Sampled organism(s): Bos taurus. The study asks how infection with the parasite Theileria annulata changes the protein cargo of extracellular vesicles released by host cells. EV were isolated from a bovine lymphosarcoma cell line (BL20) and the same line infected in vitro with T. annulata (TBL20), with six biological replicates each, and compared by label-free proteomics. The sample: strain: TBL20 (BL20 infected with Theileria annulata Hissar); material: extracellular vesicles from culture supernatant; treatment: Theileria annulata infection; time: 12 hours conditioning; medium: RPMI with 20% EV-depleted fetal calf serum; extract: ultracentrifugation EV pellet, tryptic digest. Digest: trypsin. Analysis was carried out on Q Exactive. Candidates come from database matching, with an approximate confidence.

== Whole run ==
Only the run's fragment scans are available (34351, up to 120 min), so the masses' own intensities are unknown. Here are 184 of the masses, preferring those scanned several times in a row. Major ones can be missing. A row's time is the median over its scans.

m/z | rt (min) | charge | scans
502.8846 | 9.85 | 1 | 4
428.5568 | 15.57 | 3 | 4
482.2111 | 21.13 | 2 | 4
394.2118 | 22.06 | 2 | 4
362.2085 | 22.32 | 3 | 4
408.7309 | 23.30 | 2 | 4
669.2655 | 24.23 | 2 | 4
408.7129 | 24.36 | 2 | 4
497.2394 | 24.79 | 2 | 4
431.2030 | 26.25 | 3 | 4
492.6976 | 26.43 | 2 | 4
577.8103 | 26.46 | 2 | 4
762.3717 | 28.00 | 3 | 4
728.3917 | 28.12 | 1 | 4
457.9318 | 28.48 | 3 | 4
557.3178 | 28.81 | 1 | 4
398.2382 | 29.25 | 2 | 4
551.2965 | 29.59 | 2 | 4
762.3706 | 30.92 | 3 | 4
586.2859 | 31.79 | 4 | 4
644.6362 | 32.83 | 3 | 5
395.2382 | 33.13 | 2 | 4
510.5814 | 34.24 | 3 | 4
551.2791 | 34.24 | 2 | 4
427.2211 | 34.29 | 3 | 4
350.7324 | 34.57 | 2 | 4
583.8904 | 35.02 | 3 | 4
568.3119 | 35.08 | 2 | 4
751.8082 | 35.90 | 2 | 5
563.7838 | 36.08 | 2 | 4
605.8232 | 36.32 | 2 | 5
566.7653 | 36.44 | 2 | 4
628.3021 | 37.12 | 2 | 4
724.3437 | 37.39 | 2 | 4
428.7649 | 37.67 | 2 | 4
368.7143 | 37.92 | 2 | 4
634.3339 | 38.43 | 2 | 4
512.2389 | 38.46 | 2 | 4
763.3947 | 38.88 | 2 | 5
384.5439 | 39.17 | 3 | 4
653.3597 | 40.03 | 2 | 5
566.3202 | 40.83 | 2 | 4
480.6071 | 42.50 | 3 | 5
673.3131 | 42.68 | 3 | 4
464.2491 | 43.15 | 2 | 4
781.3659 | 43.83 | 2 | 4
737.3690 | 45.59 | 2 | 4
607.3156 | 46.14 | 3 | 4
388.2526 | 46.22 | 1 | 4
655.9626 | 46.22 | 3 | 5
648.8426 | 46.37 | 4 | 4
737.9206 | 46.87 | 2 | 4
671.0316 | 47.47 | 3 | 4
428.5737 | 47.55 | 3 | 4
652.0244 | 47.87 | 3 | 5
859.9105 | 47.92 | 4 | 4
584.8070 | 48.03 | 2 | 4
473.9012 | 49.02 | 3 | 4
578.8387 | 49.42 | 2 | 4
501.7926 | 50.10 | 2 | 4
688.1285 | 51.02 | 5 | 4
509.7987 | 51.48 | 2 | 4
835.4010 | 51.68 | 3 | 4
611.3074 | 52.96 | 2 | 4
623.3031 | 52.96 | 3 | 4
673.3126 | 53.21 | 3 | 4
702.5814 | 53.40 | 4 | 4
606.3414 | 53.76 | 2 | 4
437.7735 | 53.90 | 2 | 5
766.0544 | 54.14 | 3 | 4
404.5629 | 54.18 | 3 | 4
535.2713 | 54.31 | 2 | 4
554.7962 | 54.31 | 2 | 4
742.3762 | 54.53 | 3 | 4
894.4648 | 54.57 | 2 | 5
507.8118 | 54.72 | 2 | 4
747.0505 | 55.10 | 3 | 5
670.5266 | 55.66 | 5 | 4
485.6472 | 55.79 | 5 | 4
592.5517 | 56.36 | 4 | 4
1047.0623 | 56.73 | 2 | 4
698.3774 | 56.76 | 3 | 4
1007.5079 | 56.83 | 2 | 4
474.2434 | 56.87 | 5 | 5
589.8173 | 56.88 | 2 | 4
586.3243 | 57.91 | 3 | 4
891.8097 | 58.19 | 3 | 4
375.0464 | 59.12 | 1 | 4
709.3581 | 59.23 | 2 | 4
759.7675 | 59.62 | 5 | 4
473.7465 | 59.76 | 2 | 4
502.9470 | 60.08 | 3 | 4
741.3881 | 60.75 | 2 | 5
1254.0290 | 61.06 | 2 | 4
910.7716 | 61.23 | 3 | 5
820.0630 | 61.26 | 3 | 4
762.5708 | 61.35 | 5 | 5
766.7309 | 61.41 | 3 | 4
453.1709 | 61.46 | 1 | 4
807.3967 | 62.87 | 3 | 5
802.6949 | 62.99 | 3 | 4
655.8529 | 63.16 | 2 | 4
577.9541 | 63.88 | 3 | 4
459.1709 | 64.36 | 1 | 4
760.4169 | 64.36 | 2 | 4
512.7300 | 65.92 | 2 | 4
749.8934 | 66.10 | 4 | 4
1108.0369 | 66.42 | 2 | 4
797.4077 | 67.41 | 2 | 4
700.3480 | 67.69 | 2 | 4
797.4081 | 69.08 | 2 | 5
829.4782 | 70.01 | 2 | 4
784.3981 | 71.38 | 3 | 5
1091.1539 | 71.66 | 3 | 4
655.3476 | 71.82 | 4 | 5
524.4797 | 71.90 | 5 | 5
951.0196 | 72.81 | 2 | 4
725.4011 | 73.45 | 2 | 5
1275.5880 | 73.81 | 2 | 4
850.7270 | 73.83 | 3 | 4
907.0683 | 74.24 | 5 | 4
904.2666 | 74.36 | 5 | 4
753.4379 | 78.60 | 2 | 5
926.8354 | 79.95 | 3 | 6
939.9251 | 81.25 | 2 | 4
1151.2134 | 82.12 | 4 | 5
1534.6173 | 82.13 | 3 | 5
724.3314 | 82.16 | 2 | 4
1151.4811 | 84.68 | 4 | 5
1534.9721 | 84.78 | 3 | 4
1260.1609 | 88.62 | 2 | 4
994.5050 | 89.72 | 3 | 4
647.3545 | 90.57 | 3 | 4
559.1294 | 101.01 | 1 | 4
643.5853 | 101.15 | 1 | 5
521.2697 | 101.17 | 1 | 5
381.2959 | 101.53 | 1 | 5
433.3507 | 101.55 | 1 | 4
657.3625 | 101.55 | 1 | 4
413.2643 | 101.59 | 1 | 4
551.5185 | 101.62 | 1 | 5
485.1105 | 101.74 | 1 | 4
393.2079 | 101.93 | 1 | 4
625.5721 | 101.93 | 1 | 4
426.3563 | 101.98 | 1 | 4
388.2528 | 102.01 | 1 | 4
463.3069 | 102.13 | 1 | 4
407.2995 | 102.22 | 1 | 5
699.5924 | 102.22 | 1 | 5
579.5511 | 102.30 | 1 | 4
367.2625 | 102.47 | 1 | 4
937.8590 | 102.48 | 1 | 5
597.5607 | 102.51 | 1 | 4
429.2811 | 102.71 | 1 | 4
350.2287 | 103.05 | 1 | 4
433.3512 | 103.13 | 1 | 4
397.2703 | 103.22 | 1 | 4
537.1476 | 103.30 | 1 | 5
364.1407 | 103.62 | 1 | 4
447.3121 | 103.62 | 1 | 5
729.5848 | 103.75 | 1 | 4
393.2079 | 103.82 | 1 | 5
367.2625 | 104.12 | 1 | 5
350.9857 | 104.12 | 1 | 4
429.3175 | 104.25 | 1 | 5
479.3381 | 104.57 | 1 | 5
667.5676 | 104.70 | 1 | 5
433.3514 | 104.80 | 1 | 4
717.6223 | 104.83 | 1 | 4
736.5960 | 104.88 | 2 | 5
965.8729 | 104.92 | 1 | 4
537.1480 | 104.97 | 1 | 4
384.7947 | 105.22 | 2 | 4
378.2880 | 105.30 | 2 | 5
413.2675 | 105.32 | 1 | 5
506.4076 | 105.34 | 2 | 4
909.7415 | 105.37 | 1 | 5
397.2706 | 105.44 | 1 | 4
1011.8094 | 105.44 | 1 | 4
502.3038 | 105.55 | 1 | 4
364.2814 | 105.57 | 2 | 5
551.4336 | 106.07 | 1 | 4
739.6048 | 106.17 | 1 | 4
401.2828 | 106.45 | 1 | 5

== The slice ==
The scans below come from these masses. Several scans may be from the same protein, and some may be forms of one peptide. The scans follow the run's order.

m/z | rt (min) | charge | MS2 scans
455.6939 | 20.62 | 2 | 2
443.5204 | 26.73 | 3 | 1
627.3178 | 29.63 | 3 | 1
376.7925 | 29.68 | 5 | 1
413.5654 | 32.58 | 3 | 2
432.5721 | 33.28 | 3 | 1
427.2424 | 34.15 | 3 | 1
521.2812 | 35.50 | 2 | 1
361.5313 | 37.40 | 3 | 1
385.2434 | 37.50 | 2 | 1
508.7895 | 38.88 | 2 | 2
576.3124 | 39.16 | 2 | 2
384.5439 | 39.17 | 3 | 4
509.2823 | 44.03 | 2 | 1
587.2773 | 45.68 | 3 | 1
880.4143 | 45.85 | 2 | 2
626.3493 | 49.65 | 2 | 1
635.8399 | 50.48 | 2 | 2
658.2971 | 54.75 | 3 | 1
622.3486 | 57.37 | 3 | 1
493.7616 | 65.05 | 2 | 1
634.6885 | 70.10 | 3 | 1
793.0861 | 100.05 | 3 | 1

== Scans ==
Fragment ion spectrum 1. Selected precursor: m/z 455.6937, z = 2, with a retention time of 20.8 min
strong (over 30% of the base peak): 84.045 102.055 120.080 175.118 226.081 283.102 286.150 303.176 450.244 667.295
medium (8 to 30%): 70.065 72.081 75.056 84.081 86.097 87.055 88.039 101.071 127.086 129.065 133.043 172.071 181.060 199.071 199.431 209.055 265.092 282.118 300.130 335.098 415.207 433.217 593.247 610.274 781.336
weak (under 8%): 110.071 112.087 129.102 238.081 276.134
Call: ENGC(cam)FQR - 99%
From: Pregnancy zone protein (LOC506828, F1MJK3)
Interpreted peaks:
ion	m/z
y3	450.244
b3-H2O	283.102
y1	175.118
y5	667.295
immonium E-H2O	84.045
y2	303.176
a1	102.055
y2-NH3	286.150
b2-H2O	226.081
immonium F	120.080
y4	610.274
y3-NH3	433.217
int(NG)	172.071
immonium C(cam)	133.043
y4-NH3	593.247
y6	781.336
immonium N	87.055
immonium Q	101.071
int(FQ)	276.134
immonium R-NH3	112.087

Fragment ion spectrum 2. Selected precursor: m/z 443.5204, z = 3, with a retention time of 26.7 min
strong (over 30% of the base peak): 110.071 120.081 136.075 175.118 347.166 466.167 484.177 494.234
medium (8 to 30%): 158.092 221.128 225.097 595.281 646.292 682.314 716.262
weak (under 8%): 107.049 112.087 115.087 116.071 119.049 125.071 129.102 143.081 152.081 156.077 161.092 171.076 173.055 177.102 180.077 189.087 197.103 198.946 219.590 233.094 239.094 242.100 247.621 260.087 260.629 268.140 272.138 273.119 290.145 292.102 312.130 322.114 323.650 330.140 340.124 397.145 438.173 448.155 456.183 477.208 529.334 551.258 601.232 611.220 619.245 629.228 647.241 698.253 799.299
Call: HSDGSYSTFGDR - 99%
From: Pregnancy zone protein (LOC506828, F1MJK3)
Interpreted peaks:
ion	m/z
immonium Y	136.075
immonium H	110.071
y4	494.234
y3	347.166
immonium F	120.081
b5-H2O	466.167
y1	175.118
b5	484.177
y5	595.281
b2	225.097
y6	682.314
y1-NH3	158.092
b7-H2O	716.262
b6-H2O	629.228
y3-NH3	330.140
b6	647.241
a6	619.245
b4	397.145
a5	456.183
b3	340.124
y4^2	247.621
y4-NH3	477.208
int(ST-CO)	161.092
immonium R-NH3	112.087
y2-NH3	273.119
y2	290.145
a3	312.130
int(ST-H2O)	171.076
b3-H2O	322.114
int(DG)	173.055
int(SDG)	260.087
int(ST)	189.087
a2	197.103

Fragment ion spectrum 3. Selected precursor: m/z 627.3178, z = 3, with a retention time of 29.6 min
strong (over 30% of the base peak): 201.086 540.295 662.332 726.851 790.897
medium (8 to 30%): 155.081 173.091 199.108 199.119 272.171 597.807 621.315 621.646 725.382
Call: EAVKEEDSIHWQRPR - 99%
From: Pregnancy zone protein (LOC506828, F1MJK3)
Interpreted peaks:
ion	m/z
y12^2	790.897
y8^2	540.295
y10^2	662.332
b2	201.086
y2	272.171
a2	173.091
p-NH3^3	621.646
y5-NH3	725.382
y9^2	597.807
p-H2O^3	621.315

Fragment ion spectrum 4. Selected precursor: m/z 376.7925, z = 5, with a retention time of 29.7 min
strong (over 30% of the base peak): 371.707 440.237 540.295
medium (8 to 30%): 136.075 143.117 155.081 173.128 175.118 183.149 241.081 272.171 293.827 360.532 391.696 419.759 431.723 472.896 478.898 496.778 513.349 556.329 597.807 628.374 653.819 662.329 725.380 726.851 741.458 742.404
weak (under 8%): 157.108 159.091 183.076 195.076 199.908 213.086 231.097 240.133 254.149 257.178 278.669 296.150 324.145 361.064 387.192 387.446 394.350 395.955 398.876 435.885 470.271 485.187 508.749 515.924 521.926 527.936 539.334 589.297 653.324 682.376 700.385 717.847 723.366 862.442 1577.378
Same neutral mass as scan 3, at another charge and at about the same time. Shared peaks include that scan's y2, y8^2, y9^2 and y10^2.
Call: EAVKEEDSIHWQRPR - 99%
From: Pregnancy zone protein (LOC506828, F1MJK3)
Interpreted peaks:
ion	m/z
y6^2	440.237
y5^2	371.707
y8^2	540.295
y6^3	293.827
y5-NH3	725.380
y6-NH3^2	431.723
y9^2	597.807
y7^2	496.778
y10^2	662.329
y2	272.171
y1	175.118
y8^3	360.532
y4	556.329
y5	742.404
int(HW-CO)	296.150
y4^2	278.669
y10-H2O^2	653.324
b2-H2O	183.076
immonium W	159.091
int(HW)	324.145
y9-NH3^2	589.297
y6-NH3	862.442
y9^3	398.876
y1-H2O	157.108

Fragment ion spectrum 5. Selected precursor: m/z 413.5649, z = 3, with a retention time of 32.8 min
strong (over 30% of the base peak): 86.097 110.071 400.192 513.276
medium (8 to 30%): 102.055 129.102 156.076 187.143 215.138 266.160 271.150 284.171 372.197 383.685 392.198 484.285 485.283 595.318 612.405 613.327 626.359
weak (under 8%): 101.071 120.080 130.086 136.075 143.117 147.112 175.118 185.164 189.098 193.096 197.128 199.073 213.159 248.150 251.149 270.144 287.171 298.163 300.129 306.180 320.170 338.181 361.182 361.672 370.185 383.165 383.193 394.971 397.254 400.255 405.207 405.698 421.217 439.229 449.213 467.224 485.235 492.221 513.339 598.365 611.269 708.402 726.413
Call: RNELLESLHK - 99%
From: Pregnancy zone protein (LOC506828, F1MJK3)
Interpreted peaks:
ion	m/z
immonium L/I	86.097
b3	400.192
b4	513.276
immonium H	110.071
a3	372.197
y2	284.171
y5	613.327
a4	485.283
immonium E	102.055
y2-H2O	266.160
b2	271.150
y4	484.285
y1-H2O	129.102
y5-H2O	595.318
b5	626.359
y6	726.413
int(ESLH)	467.224
a5	598.365
int(SLH)	338.181
y1	147.112
y5-H2O^2	298.163
int(LH)	251.149
y1-NH3	130.086
b3-NH3	383.165
y3	397.254
int(SLH-H2O)	320.170
y6-H2O	708.402

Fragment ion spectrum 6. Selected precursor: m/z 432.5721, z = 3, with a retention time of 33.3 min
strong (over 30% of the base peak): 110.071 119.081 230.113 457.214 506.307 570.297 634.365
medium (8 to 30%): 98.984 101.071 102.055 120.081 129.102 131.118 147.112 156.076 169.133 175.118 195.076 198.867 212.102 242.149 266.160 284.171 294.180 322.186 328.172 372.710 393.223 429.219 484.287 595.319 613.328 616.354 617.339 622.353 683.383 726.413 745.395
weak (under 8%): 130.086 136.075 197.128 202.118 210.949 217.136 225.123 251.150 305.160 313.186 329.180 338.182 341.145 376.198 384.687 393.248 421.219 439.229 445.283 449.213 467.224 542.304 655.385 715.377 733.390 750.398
Compared with scan 5, this peptide measures about 57.02 Da heavier. Shared peaks include scan 5's y1, y2, y4, y5 and y6. Moved by the same mass: that scan's b2 to 328.172, b3 to 457.214, b4 to 570.297, b5 to 683.383.
Call: (cam)-RNELLESLHK - 75%
From: Pregnancy zone protein (LOC506828, F1MJK3), if the peptide is right
Interpreted peaks:
ion	m/z
b3	457.214
b4	570.297
immonium H	110.071
y2	284.171
y1-H2O	129.102
a3	429.219
immonium E	102.055
y5	613.328
y1	147.112
b2	328.172
y2-H2O	266.160
y4	484.287
y6	726.413
y5-H2O	595.319
b5	683.383
b2-NH3^2	156.076
a4	542.304
y1-NH3	130.086
int(ESLH)	467.224
a5	655.385
int(SLH)	338.182

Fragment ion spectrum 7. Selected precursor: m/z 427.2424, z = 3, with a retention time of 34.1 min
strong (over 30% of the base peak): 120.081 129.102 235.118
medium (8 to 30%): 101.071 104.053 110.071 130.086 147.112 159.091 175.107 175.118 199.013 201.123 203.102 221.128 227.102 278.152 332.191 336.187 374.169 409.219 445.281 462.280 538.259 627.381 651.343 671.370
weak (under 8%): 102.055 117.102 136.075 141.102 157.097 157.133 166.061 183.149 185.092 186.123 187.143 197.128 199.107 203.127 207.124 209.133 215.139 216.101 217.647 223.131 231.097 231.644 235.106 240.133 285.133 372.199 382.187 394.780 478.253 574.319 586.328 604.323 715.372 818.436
Call: KVPHFPEIGQK - 99%
From: Pregnancy zone protein (LOC506828, F1MJK3)
Interpreted peaks:
ion	m/z
y1-H2O	129.102
immonium F	120.081
y1-NH3	130.086
y6	671.370
immonium H	110.071
b4	462.280
y1	147.112
y3	332.191
y6^2	336.187
int(FPE)	374.169
y4	445.281
immonium Q	101.071
b7-H2O^2	409.219
y7	818.436
immonium E	102.055
y8^2	478.253
y5	574.319
int(PHF)	382.187
b4-NH3^2	223.131
b4^2	231.644

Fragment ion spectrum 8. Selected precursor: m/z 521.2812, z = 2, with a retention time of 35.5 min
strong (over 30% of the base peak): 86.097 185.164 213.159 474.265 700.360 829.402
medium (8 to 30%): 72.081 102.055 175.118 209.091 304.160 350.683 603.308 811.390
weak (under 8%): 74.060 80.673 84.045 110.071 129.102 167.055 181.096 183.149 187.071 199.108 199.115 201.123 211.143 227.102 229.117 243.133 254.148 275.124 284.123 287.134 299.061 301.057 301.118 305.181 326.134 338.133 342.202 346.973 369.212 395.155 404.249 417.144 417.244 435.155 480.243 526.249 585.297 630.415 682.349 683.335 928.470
Call: LVEPEGIER - 99%
From: Pregnancy zone protein (LOC506828, F1MJK3)
Interpreted peaks:
ion	m/z
a2	185.164
y6	700.360
immonium L/I	86.097
b2	213.159
y4	474.265
y7	829.402
immonium V	72.081
y1	175.118
y5	603.308
y2	304.160
y6^2	350.683
y7-H2O	811.390
immonium E	102.055
int(EP-H2O)	209.091
y5-H2O	585.297
y8	928.470
int(EP)	227.102
y6-NH3	683.335
int(VE)	229.117
int(VE-CO)	201.123
int(EP-CO)	199.108
y3	417.244
int(PEG)	284.123
int(EG)	187.071
immonium E-H2O	84.045
b3	342.202
int(PEGIE)	526.249
y6-H2O	682.349
y2-NH3	287.134
int(IE)	243.133

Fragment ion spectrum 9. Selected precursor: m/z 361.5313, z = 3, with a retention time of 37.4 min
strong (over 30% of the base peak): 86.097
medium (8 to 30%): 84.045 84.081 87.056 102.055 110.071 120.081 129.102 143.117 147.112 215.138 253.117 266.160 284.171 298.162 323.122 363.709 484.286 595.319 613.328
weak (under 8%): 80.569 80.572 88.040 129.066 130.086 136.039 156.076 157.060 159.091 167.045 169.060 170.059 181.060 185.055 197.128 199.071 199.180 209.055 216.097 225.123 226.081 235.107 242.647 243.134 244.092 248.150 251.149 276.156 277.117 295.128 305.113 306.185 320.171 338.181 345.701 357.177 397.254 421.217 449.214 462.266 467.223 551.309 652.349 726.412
Against scan 5, the neutral mass is about 156.10 Da lighter. Recurring here: scan 5's y1, y2, y3, y4, y5 and y6. Shifted by that mass: scan 5's b3 to 244.092 (b2 here), b4 to 357.177 (b3 here).
Call: NELLESLHK - 99%
From: Pregnancy zone protein (LOC506828, F1MJK3)
Interpreted peaks:
ion	m/z
immonium L/I	86.097
immonium H	110.071
y5	613.328
y4	484.286
y2	284.171
immonium E	102.055
immonium K-NH3	84.081
y5-H2O^2	298.162
int(EL-CO)	215.138
a1	87.056
immonium E-H2O	84.045
y1	147.112
y2-H2O	266.160
y5-H2O	595.319
y1-H2O	129.102
y6^2	363.709
int(SLH)	338.181
a2	216.097
y6	726.412
int(EL)	243.134
y1-NH3	130.086
int(ESLH)	467.223
b2	244.092
y3	397.254
int(LH)	251.149
b2-H2O	226.081
y4^2	242.647
b3	357.177
int(EL-H2O)	225.123
int(SLH-H2O)	320.171

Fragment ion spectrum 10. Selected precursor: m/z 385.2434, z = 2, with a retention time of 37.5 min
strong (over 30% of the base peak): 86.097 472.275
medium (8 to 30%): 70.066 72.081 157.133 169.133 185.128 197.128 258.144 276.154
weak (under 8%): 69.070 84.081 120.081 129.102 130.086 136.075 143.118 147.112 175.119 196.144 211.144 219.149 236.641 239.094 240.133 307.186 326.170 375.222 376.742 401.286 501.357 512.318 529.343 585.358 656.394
Call: LAIPVEK - 99%
From: Pregnancy zone protein (LOC506828, F1MJK3)
Interpreted peaks:
ion	m/z
immonium L/I	86.097
y4	472.275
immonium P	70.066
b2	185.128
a2	157.133
immonium V	72.081
y2-H2O	258.144
int(PV)	197.128
y2	276.154
int(PV-CO)	169.133
int(PVE)	326.170
y5	585.358
y1	147.112
y1-H2O	129.102
y3	375.222
immonium K-NH3	84.081
y4^2	236.641
y6	656.394
int(IP)	211.144
y1-NH3	130.086

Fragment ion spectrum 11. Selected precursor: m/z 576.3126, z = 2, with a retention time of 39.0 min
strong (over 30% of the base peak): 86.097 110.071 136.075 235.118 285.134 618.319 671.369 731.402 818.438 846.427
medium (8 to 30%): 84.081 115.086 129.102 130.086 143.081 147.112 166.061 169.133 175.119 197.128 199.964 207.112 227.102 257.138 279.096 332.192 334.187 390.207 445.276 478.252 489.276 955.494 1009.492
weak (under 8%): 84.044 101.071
Against scan 7, this peptide measures about 128.09 Da lighter. The peaks in common include scan 7's y1, y3, y4, y6, y7 and y8^2. Shifted by that mass: scan 7's b4 to 334.187 (b3 here).
Call: VPHFPEIGQK - 99%
From: Pregnancy zone protein (LOC506828, F1MJK3)
Interpreted peaks:
ion	m/z
y6	671.369
immonium H	110.071
immonium L/I	86.097
y7	818.438
y1-H2O	129.102
immonium K-NH3	84.081
y8^2	478.252
y1	147.112
a2	169.133
y4	445.276
y3	332.192
y8	955.494
y1-NH3	130.086
b3	334.187
b2	197.128
immonium E-H2O	84.044
immonium Q	101.071
Probably co-isolated: AAYDIEVNTR [z=2] - b2 143.081, y1 175.119, y3 390.207, y4 489.276, y5 618.319, y6 731.402, y7 846.427, y8 1009.492

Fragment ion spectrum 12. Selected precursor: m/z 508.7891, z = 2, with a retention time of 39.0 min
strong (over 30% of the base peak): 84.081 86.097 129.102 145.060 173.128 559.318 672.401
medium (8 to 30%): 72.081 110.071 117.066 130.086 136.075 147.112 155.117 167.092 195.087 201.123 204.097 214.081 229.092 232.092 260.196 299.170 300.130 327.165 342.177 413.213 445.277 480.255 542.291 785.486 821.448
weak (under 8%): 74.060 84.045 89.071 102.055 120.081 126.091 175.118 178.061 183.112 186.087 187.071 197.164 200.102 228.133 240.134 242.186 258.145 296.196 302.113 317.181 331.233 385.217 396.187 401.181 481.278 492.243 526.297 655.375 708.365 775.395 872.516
Call: SGSLLNNAIK - 99%
From: Pregnancy zone protein (LOC506828, F1MJK3)
Interpreted peaks:
ion	m/z
immonium L/I	86.097
y6	672.401
y5	559.318
y1-H2O	129.102
immonium K-NH3	84.081
b2	145.060
int(SL-CO)	173.128
y1	147.112
b3	232.092
int(NNA)	300.130
int(LNNA)	413.213
a2	117.066
int(NAI)	299.170
b3-H2O	214.081
y1-NH3	130.086
y7	785.486
int(NN)	229.092
y4	445.277
int(SL)	201.123
y2	260.196
b4-H2O	327.165
int(LNN)	342.177
y5-NH3	542.291
a3	204.097
y3	331.233
int(NA)	186.087
int(GSL)	258.145
y8	872.516
int(LN)	228.133
y6-NH3	655.375
int(GSL-H2O)	240.134
int(SL-H2O)	183.112
y2-H2O	242.186

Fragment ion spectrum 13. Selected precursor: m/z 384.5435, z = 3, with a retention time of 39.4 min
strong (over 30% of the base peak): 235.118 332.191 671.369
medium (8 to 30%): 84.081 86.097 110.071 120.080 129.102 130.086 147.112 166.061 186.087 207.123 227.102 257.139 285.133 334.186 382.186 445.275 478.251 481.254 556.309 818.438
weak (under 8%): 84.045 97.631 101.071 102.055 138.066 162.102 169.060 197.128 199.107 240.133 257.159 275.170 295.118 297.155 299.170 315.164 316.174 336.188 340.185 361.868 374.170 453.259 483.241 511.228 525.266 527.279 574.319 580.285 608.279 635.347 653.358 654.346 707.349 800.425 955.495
Same neutral mass as scan 11, at another charge and at about the same time. Shared peaks include that scan's b3, y1, y3, y4, y6, y7, y8 and y8^2.
Call: VPHFPEIGQK - 99%
From: Pregnancy zone protein (LOC506828, F1MJK3)
Interpreted peaks:
ion	m/z
int(PH)	235.118
y6	671.369
y3	332.191
immonium L/I	86.097
immonium H	110.071
y4	445.275
y1-H2O	129.102
y7	818.438
int(HF)	285.133
y1	147.112
int(HF-CO)	257.139
int(PHF)	382.186
immonium K-NH3	84.081
b4	481.254
int(PH-CO)	207.123
y1-NH3	130.086
immonium F	120.080
b3	334.186
y8^2	478.251
int(PE)	227.102
int(GQ)	186.087
y5-H2O	556.309
immonium Q	101.071
immonium E-H2O	84.045
int(PHFPE)	608.279
y5	574.319
int(PEI)	340.185
y3-NH3	315.164
int(FPE)	374.170
immonium E	102.055
a4	453.259
b6	707.349
int(HFPE)	511.228
y2	275.170
y2-H2O	257.159
int(PEIGQ)	525.266
b3-H2O	316.174
y6-NH3	654.346
int(IGQ)	299.170
y6^2	336.188
y8	955.495
int(PE-CO)	199.107
y7-H2O	800.425
y6-H2O	653.358
b2	197.128

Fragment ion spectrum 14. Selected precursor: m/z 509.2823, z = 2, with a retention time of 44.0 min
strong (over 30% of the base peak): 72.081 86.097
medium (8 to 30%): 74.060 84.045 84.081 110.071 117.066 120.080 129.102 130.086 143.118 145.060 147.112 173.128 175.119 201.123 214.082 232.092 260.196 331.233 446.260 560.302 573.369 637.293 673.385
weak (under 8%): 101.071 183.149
Relative to scan 12, this peptide measures about 0.99 Da heavier. Recurring here: scan 12's b2, b3, y1, y2 and y3. Moved by the same mass: that scan's y4 to 446.260, y5 to 560.302, y6 to 673.385.
Call: SGSLLNN(deam)AIK - 90% / SGSLLN(deam)NAIK - 10%
Positional isomers that this scan does not fully resolve.
From: Pregnancy zone protein (LOC506828, F1MJK3)
Interpreted peaks under the best match:
ion	m/z
immonium L/I	86.097
y6	673.385
b2	145.060
y5	560.302
y1-H2O	129.102
y1	147.112
int(SL-CO)	173.128
immonium K-NH3	84.081
y4	446.260
b3-H2O	214.082
y1-NH3	130.086
b3	232.092
int(SL)	201.123
y3	331.233
a2	117.066
y2	260.196

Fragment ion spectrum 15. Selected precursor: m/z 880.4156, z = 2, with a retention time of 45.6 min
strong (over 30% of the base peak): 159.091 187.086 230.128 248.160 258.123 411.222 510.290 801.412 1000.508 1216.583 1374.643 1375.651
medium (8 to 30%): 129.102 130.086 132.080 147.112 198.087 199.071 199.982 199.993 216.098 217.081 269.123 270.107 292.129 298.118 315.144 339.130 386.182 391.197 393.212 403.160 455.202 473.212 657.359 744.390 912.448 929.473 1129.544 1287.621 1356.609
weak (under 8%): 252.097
Call: AWQSASEAQGSFVYTK - 99%
From: Pregnancy zone protein (LOC506828, F1MJK3)
Interpreted peaks:
ion	m/z
b2	258.123
y3	411.222
a2	230.128
immonium W	159.091
y9	1000.508
y11	1216.583
y7	801.412
y2	248.160
y13+i	1375.651
y13	1374.643
y4	510.290
y8-NH3	912.448
y8	929.473
y1	147.112
int(SE-H2O)	199.071
int(WQ)	315.144
y12	1287.621
y10	1129.544
int(QS)	216.098
b3	386.182
int(QS-H2O)	198.087
y5	657.359
y6	744.390
b4-H2O	455.202
b4	473.212
int(GSFV)	391.197
y1-NH3	130.086
int(SE)	217.081
y1-H2O	129.102
int(GSF)	292.129
y3-H2O	393.212

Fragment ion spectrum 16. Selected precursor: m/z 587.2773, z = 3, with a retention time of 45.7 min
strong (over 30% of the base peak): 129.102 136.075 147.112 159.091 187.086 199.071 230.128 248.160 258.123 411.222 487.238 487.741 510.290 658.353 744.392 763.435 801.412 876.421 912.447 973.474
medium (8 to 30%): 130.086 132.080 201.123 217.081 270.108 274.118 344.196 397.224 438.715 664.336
The same neutral mass as scan 15, at another charge and at about the same time. Shared peaks include scan 15's b2, y1, y2, y3, y4, y6 and y7.
Call: AWQSASEAQGSFVYTK - 90%
From: Pregnancy zone protein (LOC506828, F1MJK3)
Interpreted peaks:
ion	m/z
y3	411.222
y7	801.412
b2	258.123
a2	230.128
immonium W	159.091
y1-H2O	129.102
y1	147.112
y4	510.290
immonium Y	136.075
y2	248.160
y8-NH3	912.447
int(SE-H2O)	199.071
y6	744.392
int(SE)	217.081
y1-NH3	130.086

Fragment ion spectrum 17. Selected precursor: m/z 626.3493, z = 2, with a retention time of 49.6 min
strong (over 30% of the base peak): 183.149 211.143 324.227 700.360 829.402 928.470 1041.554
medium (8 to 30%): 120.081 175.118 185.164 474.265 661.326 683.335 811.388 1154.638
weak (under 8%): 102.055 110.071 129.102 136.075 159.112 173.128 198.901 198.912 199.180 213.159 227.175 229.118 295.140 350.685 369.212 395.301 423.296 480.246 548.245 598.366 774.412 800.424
Relative to scan 8, the neutral mass is about 210.14 Da heavier. Shared peaks include that scan's y1, y4, y6, y6^2, y7 and y8. Moved by the same mass: that scan's b2 to 423.296 (b4 here).
Call: PLLVEPEGIER - 99%
From: Pregnancy zone protein (LOC506828, F1MJK3)
Interpreted peaks:
ion	m/z
y6	700.360
b2	211.143
a2	183.149
y9	1041.554
y8	928.470
y7	829.402
b3	324.227
y1	175.118
y4	474.265
y7-H2O	811.388
y10	1154.638
int(LV-CO)	185.164
y6-NH3	683.335
immonium E	102.055
a4	395.301
b4	423.296
int(LV)	213.159
int(LL)	227.175
y6^2	350.685
int(LL-CO)	199.180
int(VE)	229.118

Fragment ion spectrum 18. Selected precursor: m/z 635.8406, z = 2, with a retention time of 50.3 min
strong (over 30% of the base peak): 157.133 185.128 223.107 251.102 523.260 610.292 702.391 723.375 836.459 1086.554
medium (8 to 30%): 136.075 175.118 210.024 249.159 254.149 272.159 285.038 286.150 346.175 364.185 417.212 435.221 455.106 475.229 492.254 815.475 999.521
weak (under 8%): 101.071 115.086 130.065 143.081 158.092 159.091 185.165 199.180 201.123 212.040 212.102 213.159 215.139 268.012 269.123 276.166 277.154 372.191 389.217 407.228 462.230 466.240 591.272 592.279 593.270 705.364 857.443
Call: AISYLISGYQR - 99%
From: Pregnancy zone protein (LOC506828, F1MJK3)
Interpreted peaks:
ion	m/z
y6	723.375
y5	610.292
a2	157.133
y9	1086.554
y7	836.459
b2	185.128
y4	523.260
int(SY-CO)	223.107
int(SY)	251.102
immonium Y	136.075
int(ISY)	364.185
y1	175.118
b3-H2O	254.149
y8	999.521
b3	272.159
b4-H2O	417.212
b4	435.221
y2-NH3	286.150
int(ISY-H2O)	346.175
int(YL-CO)	249.159
y5-NH3	593.270
int(YL)	277.154
y5-H2O	592.279
int(IS)	201.123
y6-H2O	705.364
y1-NH3	158.092
y3	466.240
immonium Q	101.071
a4	407.228

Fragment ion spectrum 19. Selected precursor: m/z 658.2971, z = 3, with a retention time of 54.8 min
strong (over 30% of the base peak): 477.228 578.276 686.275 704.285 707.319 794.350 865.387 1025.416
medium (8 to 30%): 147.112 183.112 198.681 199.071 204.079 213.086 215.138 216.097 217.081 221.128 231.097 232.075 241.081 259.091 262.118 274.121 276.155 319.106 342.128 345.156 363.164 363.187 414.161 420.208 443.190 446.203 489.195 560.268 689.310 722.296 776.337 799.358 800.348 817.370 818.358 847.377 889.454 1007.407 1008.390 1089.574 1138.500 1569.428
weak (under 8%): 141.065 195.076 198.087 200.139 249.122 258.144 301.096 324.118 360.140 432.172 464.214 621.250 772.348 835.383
Call: EETFNTLLC(cam)ASETGGSEK - 99%
From: Pregnancy zone protein (LOC506828, F1MJK3)
Interpreted peaks:
ion	m/z
y8	794.350
y6	578.276
y9	865.387
y10	1025.416
y5	477.228
b6-H2O	704.285
y7	707.319
y11	1138.500
b6	722.296
y4	420.208
b3-H2O	342.128
int(NT)	216.097
b7-H2O	817.370
int(C(cam)A-CO)	204.079
y7-H2O	689.310
y8-H2O	776.337
b7-NH3	818.358
y10-H2O	1007.407
y9-H2O	847.377
y3	363.187
a2	231.097
y1	147.112
b2-H2O	241.081
y10-NH3	1008.390
b2	259.091
int(TFN)	363.164
int(TF-CO)	221.128
y7-H2O^2	345.156
b4-H2O	489.195
y6-H2O	560.268
int(C(cam)A)	232.075
y2	276.155
int(SE)	217.081
int(LC(cam))	274.121
int(C(cam)AS)	319.106
int(FN)	262.118
int(SE-H2O)	199.071
int(TL)	215.138
y2-H2O	258.144
int(TFNT)	464.214
int(C(cam)AS-H2O)	301.096
int(NT-H2O)	198.087
b7	835.383
b3	360.140
int(TF)	249.122
b5	621.250

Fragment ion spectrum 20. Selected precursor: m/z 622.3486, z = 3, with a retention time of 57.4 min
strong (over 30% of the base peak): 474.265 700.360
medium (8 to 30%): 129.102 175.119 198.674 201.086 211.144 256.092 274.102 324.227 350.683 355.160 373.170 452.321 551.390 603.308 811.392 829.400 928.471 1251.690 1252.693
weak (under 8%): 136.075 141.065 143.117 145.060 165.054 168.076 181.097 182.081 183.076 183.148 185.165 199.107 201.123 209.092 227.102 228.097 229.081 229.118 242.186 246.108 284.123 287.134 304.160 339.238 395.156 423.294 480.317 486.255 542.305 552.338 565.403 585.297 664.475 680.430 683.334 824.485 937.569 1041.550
Compared with scan 17, the neutral mass is about 613.34 Da heavier. The peaks in common include scan 17's y1, y4, y6, y6^2, y7, y8 and y9. Moved by the same mass: scan 17's b2 to 824.485 (b7 here), b3 to 937.569 (b8 here).
Call: (cam)-DTVIKPLLVEPEGIER - 75%
From: Pregnancy zone protein (LOC506828, F1MJK3), if the peptide is right
Interpreted peaks:
ion	m/z
y6	700.360
y4	474.265
b3-H2O	355.160
b2-H2O	256.092
y6^2	350.683
y5	603.308
y7	829.400
y8	928.471
int(IKPL)	452.321
y1	175.119
int(PLL)	324.227
b3	373.170
y11+i	1252.693
y11	1251.690
b2	274.102
int(PL)	211.144
y7-H2O	811.392
int(PLLV)	423.294
int(EP)	227.102
y9	1041.550
a2	246.108
b4	486.255
int(PL-CO)	183.148
y2	304.160
y6-NH3	683.334
int(EP-CO)	199.107
int(PEG)	284.123
b8	937.569
int(TV)	201.123
b7	824.485
a1	145.060
int(PLLVE)	552.338
y5-H2O	585.297
int(IKP)	339.238
int(EP-H2O)	209.092
y2-NH3	287.134
int(VE)	229.118
int(IK)	242.186

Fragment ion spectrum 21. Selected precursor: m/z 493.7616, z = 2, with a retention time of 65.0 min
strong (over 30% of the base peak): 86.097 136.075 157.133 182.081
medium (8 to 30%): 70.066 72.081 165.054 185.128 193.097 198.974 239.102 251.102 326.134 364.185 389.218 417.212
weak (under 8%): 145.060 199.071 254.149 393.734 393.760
Compared with scan 18, this peptide measures about 284.16 Da lighter. The peaks in common include that scan's b2. Moved by the same mass: scan 18's y3 to 182.081 (y1 here), y4 to 239.102 (y2 here), y5 to 326.134 (y3 here).
Call: AISYLISGY - 98%
From: Pregnancy zone protein (LOC506828, F1MJK3)
Interpreted peaks:
ion	m/z
immonium Y	136.075
immonium L/I	86.097
y1	182.081
a2	157.133
y2	239.102
int(SY)	251.102
int(ISY)	364.185
y3	326.134
b2	185.128
b4-H2O	417.212
b3-H2O	254.149
int(SG)	145.060

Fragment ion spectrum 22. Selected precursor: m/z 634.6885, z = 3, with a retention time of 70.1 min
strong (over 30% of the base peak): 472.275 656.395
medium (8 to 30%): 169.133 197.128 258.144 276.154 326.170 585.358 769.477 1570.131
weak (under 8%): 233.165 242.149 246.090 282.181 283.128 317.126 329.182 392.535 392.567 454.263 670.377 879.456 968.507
Compared with scan 10, this peptide measures about 1132.57 Da heavier. Recurring here: scan 10's y2, y4, y5 and y6.
Call: VSIQLEASSAFLAIPVEK - 90%
From: Pregnancy zone protein (LOC506828, F1MJK3)
Interpreted peaks:
ion	m/z
y4	472.275
y6	656.395
y2	276.154
y5	585.358
int(PVE)	326.170
y7	769.477
y2-H2O	258.144
int(PV)	197.128
int(PV-CO)	169.133
b3-H2O	282.181
b6	670.377
b10-H2O	968.507
y4-H2O	454.263
int(IQ)	242.149
int(SIQ)	329.182

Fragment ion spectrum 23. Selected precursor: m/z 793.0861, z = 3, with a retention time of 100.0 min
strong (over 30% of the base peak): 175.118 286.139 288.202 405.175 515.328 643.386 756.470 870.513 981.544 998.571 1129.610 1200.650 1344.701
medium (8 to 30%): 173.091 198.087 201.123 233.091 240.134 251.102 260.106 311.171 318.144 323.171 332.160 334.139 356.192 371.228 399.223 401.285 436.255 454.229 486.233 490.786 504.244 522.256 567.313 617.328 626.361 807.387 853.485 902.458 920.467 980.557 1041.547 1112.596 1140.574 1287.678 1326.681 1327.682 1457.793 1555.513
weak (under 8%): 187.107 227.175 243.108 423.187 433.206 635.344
Call: ATYSVLGDILGSAMQNLQNLLR - 99%
From: Pregnancy zone protein (LOC506828, F1MJK3)
Interpreted peaks:
ion	m/z
y7	870.513
y8	998.571
y12	1344.701
y5	643.386
y9	1129.610
y6	756.470
y1	175.118
int(LGD)	286.139
y4	515.328
y2	288.202
b4-H2O	405.175
y10	1200.650
y8-NH3	981.544
b3-H2O	318.144
b5-H2O	504.244
y12-NH3	1327.682
y13	1457.793
y11	1287.678
b2	173.091
int(LGDI)	399.223
int(ILGS)	371.228
y3	401.285
b9-H2O	902.458
y5-NH3	626.361
b6-H2O	617.328
b8	807.387
int(QNL)	356.192
int(MQ)	260.106
y7-NH3	853.485
b5	522.256
b9	920.467
int(YS)	251.102
y12-H2O	1326.681
int(YS-H2O)	233.091
b4	423.187
int(QN)	243.108
b6	635.344
int(SV)	187.107
int(IL)	227.175

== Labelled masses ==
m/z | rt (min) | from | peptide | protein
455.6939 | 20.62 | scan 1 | ENGC(cam)FQR | Pregnancy zone protein (F1MJK3)
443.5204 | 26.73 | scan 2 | HSDGSYSTFGDR | Pregnancy zone protein (F1MJK3)
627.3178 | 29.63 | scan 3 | EAVKEEDSIHWQRPR | Pregnancy zone protein (F1MJK3)
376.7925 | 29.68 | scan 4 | EAVKEEDSIHWQRPR | Pregnancy zone protein (F1MJK3)
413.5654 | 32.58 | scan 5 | RNELLESLHK | Pregnancy zone protein (F1MJK3)
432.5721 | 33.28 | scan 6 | (cam)-RNELLESLHK (uncertain) | Pregnancy zone protein (F1MJK3), if the peptide is right
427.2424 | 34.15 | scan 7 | KVPHFPEIGQK | Pregnancy zone protein (F1MJK3)
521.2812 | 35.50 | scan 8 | LVEPEGIER | Pregnancy zone protein (F1MJK3)
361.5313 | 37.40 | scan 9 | NELLESLHK | Pregnancy zone protein (F1MJK3)
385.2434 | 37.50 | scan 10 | LAIPVEK | Pregnancy zone protein (F1MJK3)
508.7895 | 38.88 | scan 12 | SGSLLNNAIK | Pregnancy zone protein (F1MJK3)
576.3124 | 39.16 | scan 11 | VPHFPEIGQK | Pregnancy zone protein (F1MJK3)
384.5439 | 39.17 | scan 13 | VPHFPEIGQK | Pregnancy zone protein (F1MJK3)
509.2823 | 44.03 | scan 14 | SGSLLNN(deam)AIK (site uncertain) | Pregnancy zone protein (F1MJK3)
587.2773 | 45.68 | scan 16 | AWQSASEAQGSFVYTK | Pregnancy zone protein (F1MJK3)
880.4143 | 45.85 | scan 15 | AWQSASEAQGSFVYTK | Pregnancy zone protein (F1MJK3)
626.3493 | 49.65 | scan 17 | PLLVEPEGIER | Pregnancy zone protein (F1MJK3)
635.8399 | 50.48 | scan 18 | AISYLISGYQR | Pregnancy zone protein (F1MJK3)
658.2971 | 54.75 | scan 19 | EETFNTLLC(cam)ASETGGSEK | Pregnancy zone protein (F1MJK3)
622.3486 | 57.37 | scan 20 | (cam)-DTVIKPLLVEPEGIER (uncertain) | Pregnancy zone protein (F1MJK3), if the peptide is right
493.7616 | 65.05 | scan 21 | AISYLISGY | Pregnancy zone protein (F1MJK3)
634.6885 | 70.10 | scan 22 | VSIQLEASSAFLAIPVEK | Pregnancy zone protein (F1MJK3)
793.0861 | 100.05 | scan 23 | ATYSVLGDILGSAMQNLQNLLR | Pregnancy zone protein (F1MJK3)

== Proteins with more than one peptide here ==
- Scans 1, 2, 3, 4, 5, 7, 8, 9, 10, 11, 12, 13, 14, 15, 16, 17, 18, 19, 21, 22 and 23: 17 peptides of Pregnancy zone protein (LOC506828, F1MJK3). These scans cover residues 839-856, 901-911, 917-945, 961-982, 1019-1029, 1035-1046, 1091-1107, 1146-1161 and 1177-1201 of its 1491 residues. Scans 6 and 20 may belong here too.